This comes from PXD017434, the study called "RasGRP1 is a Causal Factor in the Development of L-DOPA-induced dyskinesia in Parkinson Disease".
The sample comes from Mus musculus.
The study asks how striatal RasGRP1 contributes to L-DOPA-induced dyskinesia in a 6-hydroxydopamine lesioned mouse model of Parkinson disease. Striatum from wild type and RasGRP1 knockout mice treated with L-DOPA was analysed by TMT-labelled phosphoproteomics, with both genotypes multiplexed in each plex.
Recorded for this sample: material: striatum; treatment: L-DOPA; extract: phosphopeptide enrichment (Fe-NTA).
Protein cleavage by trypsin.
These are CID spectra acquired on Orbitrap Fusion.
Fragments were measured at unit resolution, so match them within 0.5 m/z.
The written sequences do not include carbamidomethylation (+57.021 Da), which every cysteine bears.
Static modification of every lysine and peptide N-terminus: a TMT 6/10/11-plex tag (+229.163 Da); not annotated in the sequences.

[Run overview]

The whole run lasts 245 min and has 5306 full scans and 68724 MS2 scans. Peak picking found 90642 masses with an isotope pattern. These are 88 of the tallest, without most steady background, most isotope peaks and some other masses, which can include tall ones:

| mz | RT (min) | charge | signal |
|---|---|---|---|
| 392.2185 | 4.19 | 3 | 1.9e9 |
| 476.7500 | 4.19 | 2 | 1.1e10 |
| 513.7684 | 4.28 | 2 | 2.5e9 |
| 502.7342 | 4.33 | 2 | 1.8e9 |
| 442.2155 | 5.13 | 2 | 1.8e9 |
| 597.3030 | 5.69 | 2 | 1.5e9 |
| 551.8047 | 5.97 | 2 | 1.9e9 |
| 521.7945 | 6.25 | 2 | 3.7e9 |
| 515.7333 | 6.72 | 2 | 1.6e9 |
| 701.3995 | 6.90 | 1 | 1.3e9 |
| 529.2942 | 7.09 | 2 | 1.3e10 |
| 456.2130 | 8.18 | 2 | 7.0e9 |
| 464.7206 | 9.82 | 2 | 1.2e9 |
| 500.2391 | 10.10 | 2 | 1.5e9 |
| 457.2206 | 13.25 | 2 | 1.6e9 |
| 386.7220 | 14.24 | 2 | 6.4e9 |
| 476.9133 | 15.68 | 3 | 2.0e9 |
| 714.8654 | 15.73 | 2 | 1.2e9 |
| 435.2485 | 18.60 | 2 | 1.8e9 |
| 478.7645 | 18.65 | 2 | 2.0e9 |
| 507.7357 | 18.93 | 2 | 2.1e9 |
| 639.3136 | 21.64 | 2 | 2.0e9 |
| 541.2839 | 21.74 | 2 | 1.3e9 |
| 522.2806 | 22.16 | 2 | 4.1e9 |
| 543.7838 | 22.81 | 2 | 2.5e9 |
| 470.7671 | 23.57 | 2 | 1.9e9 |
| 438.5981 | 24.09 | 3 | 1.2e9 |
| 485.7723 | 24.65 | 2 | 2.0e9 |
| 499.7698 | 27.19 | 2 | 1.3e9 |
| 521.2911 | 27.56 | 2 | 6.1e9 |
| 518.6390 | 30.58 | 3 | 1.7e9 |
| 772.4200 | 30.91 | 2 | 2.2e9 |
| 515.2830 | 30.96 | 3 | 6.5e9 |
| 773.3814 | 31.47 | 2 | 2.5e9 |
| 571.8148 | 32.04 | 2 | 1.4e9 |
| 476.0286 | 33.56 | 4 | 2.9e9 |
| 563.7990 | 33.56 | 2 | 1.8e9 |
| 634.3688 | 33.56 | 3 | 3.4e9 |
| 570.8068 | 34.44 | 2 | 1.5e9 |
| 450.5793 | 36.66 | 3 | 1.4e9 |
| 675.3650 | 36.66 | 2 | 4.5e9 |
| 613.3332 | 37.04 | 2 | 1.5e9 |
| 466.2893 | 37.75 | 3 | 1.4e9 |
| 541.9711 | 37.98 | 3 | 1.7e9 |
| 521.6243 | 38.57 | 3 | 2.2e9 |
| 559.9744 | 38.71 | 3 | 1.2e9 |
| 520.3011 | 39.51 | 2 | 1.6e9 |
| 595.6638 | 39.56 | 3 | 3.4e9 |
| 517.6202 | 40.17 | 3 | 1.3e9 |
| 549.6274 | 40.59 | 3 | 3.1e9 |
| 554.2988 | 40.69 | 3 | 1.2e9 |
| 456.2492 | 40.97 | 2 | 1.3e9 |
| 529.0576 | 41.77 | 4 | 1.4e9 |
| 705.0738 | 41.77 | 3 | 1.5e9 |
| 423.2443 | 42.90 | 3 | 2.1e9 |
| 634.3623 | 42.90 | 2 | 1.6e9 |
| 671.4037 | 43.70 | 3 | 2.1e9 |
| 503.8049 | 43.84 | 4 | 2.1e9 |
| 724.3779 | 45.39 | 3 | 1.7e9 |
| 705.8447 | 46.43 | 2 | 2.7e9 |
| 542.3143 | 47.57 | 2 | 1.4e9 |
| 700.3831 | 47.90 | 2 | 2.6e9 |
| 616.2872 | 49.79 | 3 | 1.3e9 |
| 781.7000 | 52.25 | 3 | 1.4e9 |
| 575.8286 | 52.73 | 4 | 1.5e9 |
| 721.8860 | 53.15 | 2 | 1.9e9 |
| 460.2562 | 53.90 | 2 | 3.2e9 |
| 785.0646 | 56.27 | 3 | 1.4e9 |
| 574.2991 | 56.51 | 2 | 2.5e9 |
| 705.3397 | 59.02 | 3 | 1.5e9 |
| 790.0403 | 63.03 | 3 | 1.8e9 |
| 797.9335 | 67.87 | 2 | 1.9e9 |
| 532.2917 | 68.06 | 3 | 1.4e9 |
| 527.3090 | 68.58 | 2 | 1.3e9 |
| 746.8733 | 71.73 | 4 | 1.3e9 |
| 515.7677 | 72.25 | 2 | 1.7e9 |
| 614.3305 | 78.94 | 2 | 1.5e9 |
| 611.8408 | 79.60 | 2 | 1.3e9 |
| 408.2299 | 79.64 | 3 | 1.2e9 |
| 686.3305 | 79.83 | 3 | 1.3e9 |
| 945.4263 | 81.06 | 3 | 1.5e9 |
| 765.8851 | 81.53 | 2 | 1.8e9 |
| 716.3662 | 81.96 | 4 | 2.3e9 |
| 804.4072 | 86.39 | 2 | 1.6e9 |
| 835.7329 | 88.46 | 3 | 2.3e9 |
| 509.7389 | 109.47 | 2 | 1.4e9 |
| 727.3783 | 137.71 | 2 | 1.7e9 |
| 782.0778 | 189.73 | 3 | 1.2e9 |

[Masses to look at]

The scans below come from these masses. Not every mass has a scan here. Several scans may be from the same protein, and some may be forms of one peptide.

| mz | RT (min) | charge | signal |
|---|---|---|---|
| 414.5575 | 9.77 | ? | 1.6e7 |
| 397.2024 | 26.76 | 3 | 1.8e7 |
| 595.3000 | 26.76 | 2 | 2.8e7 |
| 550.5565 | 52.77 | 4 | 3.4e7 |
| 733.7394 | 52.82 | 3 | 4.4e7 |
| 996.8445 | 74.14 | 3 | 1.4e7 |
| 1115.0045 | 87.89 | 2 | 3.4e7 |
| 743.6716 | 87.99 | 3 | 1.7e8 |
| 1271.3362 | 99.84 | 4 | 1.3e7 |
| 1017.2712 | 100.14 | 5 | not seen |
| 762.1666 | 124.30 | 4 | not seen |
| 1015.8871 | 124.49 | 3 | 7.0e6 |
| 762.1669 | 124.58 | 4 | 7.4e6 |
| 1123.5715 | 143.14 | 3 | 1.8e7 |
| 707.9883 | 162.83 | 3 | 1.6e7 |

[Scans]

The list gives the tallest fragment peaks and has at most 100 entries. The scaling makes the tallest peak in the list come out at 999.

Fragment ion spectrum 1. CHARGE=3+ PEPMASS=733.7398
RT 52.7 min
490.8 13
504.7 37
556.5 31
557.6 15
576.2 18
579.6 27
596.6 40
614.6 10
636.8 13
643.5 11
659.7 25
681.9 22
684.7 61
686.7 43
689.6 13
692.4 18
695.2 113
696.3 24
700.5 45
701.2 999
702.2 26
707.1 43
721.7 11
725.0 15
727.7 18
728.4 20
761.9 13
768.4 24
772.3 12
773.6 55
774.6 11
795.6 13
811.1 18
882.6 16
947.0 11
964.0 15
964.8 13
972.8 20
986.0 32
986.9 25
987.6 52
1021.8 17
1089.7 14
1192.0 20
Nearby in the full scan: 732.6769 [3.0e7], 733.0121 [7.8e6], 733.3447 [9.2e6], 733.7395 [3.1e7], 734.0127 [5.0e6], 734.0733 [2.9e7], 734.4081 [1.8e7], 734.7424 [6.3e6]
Sequence: TRS(ph)PEQPGTKPPLPR
P(correct): 85%
Alternative assignments: T(ph)RSPEQPGTKPPLPR, probability 5%
These differ only in where the modification sits.
Peak assignments (first sequence): b_3-H3PO4 = 556.5; b_3-H3PO4 13C = 557.6; y_5 = 579.6; y_9^2 = 596.6; parent-H3PO4^3 = 701.2; y_12^2 = 773.6

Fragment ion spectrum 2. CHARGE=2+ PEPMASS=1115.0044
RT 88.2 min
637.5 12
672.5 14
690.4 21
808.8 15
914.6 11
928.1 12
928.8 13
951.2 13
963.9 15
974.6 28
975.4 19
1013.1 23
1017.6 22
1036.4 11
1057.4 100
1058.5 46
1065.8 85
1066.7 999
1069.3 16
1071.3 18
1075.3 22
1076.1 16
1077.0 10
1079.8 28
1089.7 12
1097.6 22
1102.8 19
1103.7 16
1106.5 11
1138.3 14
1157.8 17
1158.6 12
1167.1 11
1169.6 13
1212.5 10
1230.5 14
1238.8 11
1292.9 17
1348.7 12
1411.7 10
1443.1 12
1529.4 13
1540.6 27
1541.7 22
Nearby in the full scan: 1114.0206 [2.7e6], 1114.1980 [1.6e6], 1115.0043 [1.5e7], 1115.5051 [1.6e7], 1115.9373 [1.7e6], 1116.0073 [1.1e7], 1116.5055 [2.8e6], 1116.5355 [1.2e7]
Sequence: GSYLTHEAS(ph)GLDEQGEAR
P(correct): 85%
Peak assignments: y_9 = 974.6; b_7 = 1017.6; parent-H3PO4^2 = 1065.8; b_12 = 1540.6; b_12 13C = 1541.7

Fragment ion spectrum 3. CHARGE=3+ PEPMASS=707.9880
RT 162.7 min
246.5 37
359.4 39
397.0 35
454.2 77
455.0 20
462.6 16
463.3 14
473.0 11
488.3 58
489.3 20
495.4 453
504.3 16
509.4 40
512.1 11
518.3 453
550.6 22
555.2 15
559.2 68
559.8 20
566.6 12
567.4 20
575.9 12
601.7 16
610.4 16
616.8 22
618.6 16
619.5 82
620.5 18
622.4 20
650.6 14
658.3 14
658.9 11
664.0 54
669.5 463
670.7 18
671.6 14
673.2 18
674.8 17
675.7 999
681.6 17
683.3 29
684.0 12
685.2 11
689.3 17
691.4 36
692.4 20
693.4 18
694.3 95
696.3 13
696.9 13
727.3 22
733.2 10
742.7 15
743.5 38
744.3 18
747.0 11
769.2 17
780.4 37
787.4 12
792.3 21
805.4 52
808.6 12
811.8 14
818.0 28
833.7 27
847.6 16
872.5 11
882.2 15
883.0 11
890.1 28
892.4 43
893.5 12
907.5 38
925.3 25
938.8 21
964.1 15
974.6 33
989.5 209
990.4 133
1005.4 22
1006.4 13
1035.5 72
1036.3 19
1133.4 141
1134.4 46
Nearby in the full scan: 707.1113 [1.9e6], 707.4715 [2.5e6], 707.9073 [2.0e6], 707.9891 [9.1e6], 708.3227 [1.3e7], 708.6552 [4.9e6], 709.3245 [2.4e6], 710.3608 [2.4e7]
Sequence: ASYAS(ph)TDQPSWMELAR
P(correct): 45%
Alternative assignments: ASYAST(ph)DQPSWMELAR, probability 45%
These differ only in where the modification sits.
Peak assignments (first sequence): y_3 = 359.4; y_4 = 488.3; y_4 13C = 489.3; y_8^2 = 495.4; b_8-H3PO4^2 = 518.3; y_9^2 = 559.2; y_10^2 = 616.8; y_5 = 619.5; y_5 13C = 620.5; parent-H3PO4^3 = 675.7; b_5-H3PO4 = 691.4; b_5-H3PO4 13C = 692.4; b_6-H3PO4 = 792.3; y_6 = 805.4; b_12^2 = 818.0; y_7 = 892.4; y_7 13C = 893.5; b_7-H3PO4 = 907.5; b_14^2 = 938.8; b_15^2 = 974.6; y_8 = 989.5; y_8 13C = 990.4; b_7 = 1005.4; b_7 13C = 1006.4; b_8-H3PO4 = 1035.5; b_8-H3PO4 13C = 1036.3; b_8 = 1133.4; b_8 13C = 1134.4

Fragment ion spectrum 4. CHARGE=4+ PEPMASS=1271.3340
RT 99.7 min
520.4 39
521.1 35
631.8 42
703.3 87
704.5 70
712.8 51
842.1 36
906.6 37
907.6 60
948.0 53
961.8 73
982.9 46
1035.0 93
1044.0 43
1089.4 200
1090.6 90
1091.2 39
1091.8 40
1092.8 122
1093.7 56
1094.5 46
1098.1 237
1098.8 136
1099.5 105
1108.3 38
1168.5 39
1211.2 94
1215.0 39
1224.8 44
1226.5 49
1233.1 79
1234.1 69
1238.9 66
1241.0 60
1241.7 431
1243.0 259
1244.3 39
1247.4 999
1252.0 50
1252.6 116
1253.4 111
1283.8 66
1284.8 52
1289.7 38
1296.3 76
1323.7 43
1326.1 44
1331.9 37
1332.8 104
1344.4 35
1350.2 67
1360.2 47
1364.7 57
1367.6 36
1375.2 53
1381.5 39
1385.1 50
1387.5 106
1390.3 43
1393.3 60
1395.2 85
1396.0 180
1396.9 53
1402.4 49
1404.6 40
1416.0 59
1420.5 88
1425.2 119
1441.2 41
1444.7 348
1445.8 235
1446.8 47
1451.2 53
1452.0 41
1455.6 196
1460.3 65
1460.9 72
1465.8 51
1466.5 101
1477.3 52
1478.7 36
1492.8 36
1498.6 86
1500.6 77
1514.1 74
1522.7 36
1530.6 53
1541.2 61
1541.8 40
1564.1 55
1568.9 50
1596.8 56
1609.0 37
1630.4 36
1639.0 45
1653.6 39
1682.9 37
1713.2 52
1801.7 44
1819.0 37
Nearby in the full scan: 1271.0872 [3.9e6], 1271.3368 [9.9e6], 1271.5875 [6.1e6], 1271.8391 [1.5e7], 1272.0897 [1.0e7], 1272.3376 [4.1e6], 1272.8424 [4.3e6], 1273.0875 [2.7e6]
Sequence: MQVDQEEPHTEEQQQQPQT(ph)PAEN(deam)KAESEEMETSQAGSK
P(correct): 45%
Alternative assignments: MQVDQEEPHTEEQQQQPQT(ph)PAENKAESEEMETSQAGSK as its M+1 isotope, probability 25%
The extra dalton could be deamidation or an isotope peak.
Peak assignments (first sequence): b_4 = 703.3; b_7 = 1089.4; b_7 13C = 1090.6; b_16^2 = 1098.1; b_8-H2O = 1168.5; y_19^2 = 1241.7; b_19-H3PO4^2 = 1252.0; b_21^2 = 1385.1; y_21^2 or y_22-H3PO4^2 = 1396.0; y_22^2 = 1444.7; b_33^3 = 1455.6; y_35-H3PO4^3 = 1466.5

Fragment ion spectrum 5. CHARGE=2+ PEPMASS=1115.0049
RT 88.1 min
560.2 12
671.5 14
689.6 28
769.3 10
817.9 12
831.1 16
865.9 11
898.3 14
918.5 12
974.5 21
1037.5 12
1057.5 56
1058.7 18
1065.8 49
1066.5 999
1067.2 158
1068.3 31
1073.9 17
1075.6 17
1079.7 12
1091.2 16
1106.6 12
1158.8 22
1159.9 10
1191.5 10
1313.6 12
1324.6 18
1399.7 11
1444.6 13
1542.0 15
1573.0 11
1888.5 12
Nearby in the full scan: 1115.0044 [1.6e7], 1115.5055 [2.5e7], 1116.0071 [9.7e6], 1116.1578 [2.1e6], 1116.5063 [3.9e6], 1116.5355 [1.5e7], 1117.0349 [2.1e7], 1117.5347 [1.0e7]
Sequence: GSYLT(ph)HEASGLDEQGEAR
P(correct): 20%
Alternative assignments: GS(ph)YLTHEASGLDEQGEAR, probability 15%; GSYLTHEAS(ph)GLDEQGEAR, probability 10%; GSY(ph)LTHEASGLDEQGEAR, probability 10%
These differ only in where the modification sits.
Peak assignments (first sequence): y_6 = 689.6; y_9 = 974.5; parent-H3PO4^2 = 1066.5

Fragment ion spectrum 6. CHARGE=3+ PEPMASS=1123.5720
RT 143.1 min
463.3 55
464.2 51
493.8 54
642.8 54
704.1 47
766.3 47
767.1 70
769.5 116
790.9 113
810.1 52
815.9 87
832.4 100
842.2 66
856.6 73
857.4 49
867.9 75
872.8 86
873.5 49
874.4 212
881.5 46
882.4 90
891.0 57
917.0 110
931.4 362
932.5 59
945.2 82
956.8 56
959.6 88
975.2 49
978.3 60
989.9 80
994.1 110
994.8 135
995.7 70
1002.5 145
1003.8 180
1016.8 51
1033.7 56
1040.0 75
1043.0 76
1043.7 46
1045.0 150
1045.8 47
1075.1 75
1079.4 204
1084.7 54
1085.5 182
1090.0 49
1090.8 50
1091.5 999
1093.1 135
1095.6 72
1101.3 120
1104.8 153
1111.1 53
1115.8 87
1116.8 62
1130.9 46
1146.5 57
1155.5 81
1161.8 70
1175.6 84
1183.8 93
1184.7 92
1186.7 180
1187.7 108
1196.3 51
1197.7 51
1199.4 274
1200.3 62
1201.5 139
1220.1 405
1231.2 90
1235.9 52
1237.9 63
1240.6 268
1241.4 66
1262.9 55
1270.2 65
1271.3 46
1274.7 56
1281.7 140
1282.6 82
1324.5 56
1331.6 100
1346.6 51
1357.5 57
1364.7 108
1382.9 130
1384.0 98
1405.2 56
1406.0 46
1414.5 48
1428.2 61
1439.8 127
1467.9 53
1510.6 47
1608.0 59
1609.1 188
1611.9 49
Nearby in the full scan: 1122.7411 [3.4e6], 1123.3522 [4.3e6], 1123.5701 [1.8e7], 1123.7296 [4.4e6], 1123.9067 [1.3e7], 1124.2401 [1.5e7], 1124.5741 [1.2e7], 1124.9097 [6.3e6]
Sequence: SEEETS(ph)PLVTHQNPAGPVAIAPELESK
P(correct): 80%
Alternative assignments: SEEET(ph)SPLVTHQNPAGPVAIAPELESK, probability 10%
These differ only in where the modification sits.
Peak assignments (first sequence): y_2 = 463.3; b_13-H3PO4^2 = 832.4; b_6-H3PO4 = 874.4; y_6 = 931.4; y_6 13C = 932.5; b_16-H3PO4^2 = 945.2; b_16^2 or y_17^2 = 994.1; y_7 = 1002.5; y_18^2 = 1045.0; b_8-H3PO4 = 1084.7; y_8 = 1115.8; y_8 13C = 1116.8; y_9 = 1186.7; y_9 13C = 1187.7; y_21^2 = 1199.4; b_9 = 1281.7; b_9 13C = 1282.6; b_10-H2O or y_11-H2O = 1364.7; y_11 = 1382.9; y_11 13C = 1384.0; y_12 = 1439.8; y_14 = 1608.0

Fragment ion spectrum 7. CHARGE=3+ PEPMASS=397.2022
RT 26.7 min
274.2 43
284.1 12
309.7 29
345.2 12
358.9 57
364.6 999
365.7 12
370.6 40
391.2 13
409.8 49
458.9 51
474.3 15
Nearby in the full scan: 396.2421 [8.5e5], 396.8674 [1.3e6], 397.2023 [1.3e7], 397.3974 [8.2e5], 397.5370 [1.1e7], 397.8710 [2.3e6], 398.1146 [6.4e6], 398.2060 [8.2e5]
Sequence: RYS(ph)AEVR
P(correct): 98%
Peak assignments: y_2 = 274.2; b_3-H3PO4^2 = 309.7; b_3^2 = 358.9; parent-H3PO4^3 = 364.6; b_5-H3PO4^2 = 409.8; b_5^2 = 458.9

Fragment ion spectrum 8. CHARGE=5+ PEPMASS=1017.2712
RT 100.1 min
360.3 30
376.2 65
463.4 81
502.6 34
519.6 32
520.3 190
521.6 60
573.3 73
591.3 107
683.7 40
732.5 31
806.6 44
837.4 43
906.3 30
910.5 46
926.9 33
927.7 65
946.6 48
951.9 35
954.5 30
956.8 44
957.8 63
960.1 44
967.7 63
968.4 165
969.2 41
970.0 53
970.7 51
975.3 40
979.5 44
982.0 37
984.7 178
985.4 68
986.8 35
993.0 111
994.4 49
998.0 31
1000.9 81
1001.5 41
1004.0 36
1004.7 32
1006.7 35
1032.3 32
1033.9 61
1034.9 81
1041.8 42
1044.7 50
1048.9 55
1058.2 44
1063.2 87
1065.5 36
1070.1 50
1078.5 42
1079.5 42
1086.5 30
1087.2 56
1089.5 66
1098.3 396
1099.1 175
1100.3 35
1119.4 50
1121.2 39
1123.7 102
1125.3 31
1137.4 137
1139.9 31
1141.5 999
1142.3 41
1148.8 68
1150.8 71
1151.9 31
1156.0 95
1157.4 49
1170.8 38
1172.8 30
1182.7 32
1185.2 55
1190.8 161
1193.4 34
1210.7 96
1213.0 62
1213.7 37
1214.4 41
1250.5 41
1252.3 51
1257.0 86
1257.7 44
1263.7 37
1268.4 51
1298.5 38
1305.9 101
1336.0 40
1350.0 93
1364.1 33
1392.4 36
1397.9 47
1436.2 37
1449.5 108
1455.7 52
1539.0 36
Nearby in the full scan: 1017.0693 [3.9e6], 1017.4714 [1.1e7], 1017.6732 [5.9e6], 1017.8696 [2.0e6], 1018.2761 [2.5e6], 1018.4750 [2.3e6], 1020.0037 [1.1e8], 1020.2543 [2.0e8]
Sequence: MQVDQEEPHTEEQQQQPQT(ph)PAENKAESEEMETSQAGSK as its M+1 isotope
P(correct): 60%
Alternative assignments: MQVDQEEPHTEEQQQQPQTPAENKAESEEMET(ph)SQAGSK as its M+1 isotope, probability 15%; MQVDQEEPHTEEQQQQPQTPAENKAES(ph)EEMETSQAGSK as its M+1 isotope, probability 10%; MQVDQEEPHTEEQQQQPQTPAENKAESEEMETS(ph)QAGSK as its M+1 isotope, probability 10%
These differ only in where the modification sits.
Peak assignments (first sequence): y_1 = 376.2; y_2 = 463.4; y_3 = 520.3; y_4 = 591.3; y_6 = 806.6; b_7 = 1089.5; b_16^2 = 1098.3; b_26^3 = 1190.8; b_18^2 = 1210.7; b_19-H3PO4^2 = 1252.3; b_29^3 = 1305.9; b_20^2 = 1350.0

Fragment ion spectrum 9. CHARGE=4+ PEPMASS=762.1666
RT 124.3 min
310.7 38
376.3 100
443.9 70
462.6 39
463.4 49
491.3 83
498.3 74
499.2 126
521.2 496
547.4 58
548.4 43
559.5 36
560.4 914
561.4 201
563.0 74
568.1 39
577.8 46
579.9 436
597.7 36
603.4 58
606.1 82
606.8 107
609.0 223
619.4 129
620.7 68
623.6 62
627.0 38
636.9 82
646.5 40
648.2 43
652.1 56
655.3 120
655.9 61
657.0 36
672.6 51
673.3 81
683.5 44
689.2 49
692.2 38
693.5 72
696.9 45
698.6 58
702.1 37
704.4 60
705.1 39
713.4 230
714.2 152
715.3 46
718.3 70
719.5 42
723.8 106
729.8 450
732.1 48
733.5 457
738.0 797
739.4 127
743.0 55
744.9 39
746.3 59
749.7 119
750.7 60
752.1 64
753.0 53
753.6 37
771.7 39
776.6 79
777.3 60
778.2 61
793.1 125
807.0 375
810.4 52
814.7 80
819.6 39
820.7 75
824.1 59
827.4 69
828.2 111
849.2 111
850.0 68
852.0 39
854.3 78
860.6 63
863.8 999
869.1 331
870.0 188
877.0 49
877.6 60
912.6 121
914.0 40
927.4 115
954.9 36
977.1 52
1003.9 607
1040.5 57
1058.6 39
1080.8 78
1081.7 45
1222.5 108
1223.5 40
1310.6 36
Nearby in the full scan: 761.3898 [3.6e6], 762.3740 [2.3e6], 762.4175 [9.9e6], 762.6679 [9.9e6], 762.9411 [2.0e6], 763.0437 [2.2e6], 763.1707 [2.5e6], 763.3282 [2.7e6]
Sequence: ALVTSGS(ph)PAESPLKEPGPAVQDK
P(correct): 75%
Alternative assignments: ALVTS(ph)GSPAESPLKEPGPAVQDK, probability 15%; ALVT(ph)SGSPAESPLKEPGPAVQDK, probability 10%
These differ only in where the modification sits.
Peak assignments (first sequence): y_1 = 376.3; y_2 = 491.3; y_8^2 = 521.2; y_12^3 = 579.9; b_11-H3PO4^2 = 606.8; y_13^3 = 609.0; y_3 = 619.4; b_11^2 or b_12-H3PO4^2 = 655.3; y_4 = 718.3; y_4 13C = 719.5; parent-H3PO4^4 = 738.0; b_7-H3PO4 = 827.4; y_12^2 = 869.1; y_13^2 = 912.6; y_14^2 = 977.1; b_15^2 = 1003.9; y_8 = 1040.5; b_10 = 1222.5; b_10 13C = 1223.5

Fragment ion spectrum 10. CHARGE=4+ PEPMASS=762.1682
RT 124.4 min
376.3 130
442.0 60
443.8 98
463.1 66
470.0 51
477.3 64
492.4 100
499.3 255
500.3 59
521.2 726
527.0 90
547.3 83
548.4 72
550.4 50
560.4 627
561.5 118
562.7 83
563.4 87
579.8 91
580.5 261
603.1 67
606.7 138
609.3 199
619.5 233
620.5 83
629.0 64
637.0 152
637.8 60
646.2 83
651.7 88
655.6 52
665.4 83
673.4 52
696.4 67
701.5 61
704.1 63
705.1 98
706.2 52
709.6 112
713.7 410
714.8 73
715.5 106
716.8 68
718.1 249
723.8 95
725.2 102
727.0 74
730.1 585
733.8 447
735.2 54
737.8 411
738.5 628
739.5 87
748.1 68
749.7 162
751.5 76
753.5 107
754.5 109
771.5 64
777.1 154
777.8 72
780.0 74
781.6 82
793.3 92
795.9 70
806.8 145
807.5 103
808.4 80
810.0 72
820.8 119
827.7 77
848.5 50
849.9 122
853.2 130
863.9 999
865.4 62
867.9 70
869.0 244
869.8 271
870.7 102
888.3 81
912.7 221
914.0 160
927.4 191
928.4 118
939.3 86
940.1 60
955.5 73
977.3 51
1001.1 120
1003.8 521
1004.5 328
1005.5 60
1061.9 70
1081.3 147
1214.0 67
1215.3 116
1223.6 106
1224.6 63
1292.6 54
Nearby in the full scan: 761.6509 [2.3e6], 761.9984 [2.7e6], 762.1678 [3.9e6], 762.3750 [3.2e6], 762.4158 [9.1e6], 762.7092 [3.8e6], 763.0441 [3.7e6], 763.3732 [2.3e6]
Sequence: ALVTSGS(ph)PAESPLKEPGPAVQDK
P(correct): 65%
Alternative assignments: ALVTS(ph)GSPAESPLKEPGPAVQDK, probability 15%; ALVT(ph)SGSPAESPLKEPGPAVQDK, probability 15%
These differ only in where the modification sits.
Peak assignments (first sequence): y_1 = 376.3; y_6^2 = 443.8; y_8^2 = 521.2; b_11-H3PO4^2 = 606.7; y_3 = 619.5; y_3 13C = 620.5; b_5 = 701.5; b_12^2 = 704.1; parent-H3PO4^4 = 737.8; y_5-H2O = 771.5; y_11^2 = 820.8; y_12^2 = 869.0; y_13^2 = 912.7; b_14^2 = 939.3; y_14^2 = 977.3; b_15^2 = 1003.8; b_8-H2O = 1004.5; b_8-H2O 13C = 1005.5

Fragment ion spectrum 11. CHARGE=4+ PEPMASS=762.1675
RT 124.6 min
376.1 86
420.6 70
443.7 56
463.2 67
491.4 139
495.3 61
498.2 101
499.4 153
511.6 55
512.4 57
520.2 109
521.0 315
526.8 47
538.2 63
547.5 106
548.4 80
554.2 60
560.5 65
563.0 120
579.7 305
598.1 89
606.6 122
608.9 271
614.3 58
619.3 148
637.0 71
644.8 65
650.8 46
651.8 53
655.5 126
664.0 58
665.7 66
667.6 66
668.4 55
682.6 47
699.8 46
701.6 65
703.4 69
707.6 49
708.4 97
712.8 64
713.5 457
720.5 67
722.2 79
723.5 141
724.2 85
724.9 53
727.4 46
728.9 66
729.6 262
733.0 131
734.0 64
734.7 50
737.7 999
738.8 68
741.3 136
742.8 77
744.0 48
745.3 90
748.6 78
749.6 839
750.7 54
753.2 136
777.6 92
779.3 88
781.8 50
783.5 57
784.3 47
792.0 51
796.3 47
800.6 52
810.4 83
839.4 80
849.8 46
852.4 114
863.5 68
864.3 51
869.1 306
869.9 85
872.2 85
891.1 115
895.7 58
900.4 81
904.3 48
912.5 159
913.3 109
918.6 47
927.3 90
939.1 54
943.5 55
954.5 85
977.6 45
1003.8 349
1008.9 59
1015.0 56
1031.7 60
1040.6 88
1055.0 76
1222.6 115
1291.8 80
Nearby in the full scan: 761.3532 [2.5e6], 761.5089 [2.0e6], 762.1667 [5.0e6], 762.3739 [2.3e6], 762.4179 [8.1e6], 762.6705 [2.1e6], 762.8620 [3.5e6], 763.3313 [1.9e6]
Sequence: ALVTSGS(ph)PAESPLKEPGPAVQDK
P(correct): 85%
Alternative assignments: ALVTS(ph)GSPAESPLKEPGPAVQDK, probability 10%
These differ only in where the modification sits.
Peak assignments (first sequence): y_1 = 376.1; y_2 = 491.4; b_3-H2O = 495.3; y_8^2 = 521.0; y_11^3 or b_9^2 = 547.5; y_12^3 = 579.7; b_11-H3PO4^2 = 606.6; y_13^3 = 608.9; b_4 = 614.3; y_3 = 619.3; b_11^2 = 655.5; parent-H3PO4^4 = 737.7; y_12^2 = 869.1; y_13^2 = 912.5; b_14^2 = 939.1; y_7 = 943.5; b_15-H3PO4^2 = 954.5; b_15^2 = 1003.8; b_17-H3PO4^2 = 1031.7; y_8 = 1040.6; b_10 = 1222.6

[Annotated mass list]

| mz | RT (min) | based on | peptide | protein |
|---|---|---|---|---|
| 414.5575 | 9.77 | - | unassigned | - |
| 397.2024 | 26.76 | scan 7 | RYS(ph)AEVR | Cracdl |
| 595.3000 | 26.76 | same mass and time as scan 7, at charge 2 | RYS(ph)AEVR | Cracdl |
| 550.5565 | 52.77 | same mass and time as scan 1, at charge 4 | TRS(ph)PEQPGTKPPLPR (site uncertain) | Cracdl |
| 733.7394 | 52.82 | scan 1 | TRS(ph)PEQPGTKPPLPR (site uncertain) | Cracdl |
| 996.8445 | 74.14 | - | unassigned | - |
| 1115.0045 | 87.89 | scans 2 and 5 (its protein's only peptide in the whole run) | GSYLTHEAS(ph)GLDEQGEAR | Cadm4 (rests on one peptide) |
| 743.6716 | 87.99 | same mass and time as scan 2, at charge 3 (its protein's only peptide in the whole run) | GSYLTHEAS(ph)GLDEQGEAR | Cadm4 (rests on one peptide) |
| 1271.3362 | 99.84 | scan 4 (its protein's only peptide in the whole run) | MQVDQEEPHTEEQQQQPQT(ph)PAEN(deam)KAESEEMETSQAGSK (only a guess) | Hspa4, if the peptide is right (rests on one peptide) |
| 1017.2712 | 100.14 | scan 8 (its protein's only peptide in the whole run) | MQVDQEEPHTEEQQQQPQT(ph)PAENKAESEEMETSQAGSK as its M+1 isotope (site uncertain) | Hspa4 (rests on one peptide) |
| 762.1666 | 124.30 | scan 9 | ALVTSGS(ph)PAESPLKEPGPAVQDK (site uncertain) | Cracdl |
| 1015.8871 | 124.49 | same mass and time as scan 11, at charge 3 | ALVTSGS(ph)PAESPLKEPGPAVQDK (site uncertain) | Cracdl |
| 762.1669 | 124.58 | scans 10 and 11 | ALVTSGS(ph)PAESPLKEPGPAVQDK (site uncertain) | Cracdl |
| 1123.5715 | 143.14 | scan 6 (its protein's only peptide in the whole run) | SEEETS(ph)PLVTHQNPAGPVAIAPELESK (site uncertain) | Slc1a4 (rests on one peptide) |
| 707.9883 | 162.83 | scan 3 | ASYAS(ph)TDQPSWMELAR (site uncertain) | Cracdl |

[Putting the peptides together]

- Scans 1, 3, 7, 9, 10 and 11: 4 peptides of Capping protein inhibiting regulator of actin like (Cracdl, E9Q3M9). These scans cover residues 724-746, 916-922, 959-973 and 1146-1161 of its 1175 residues.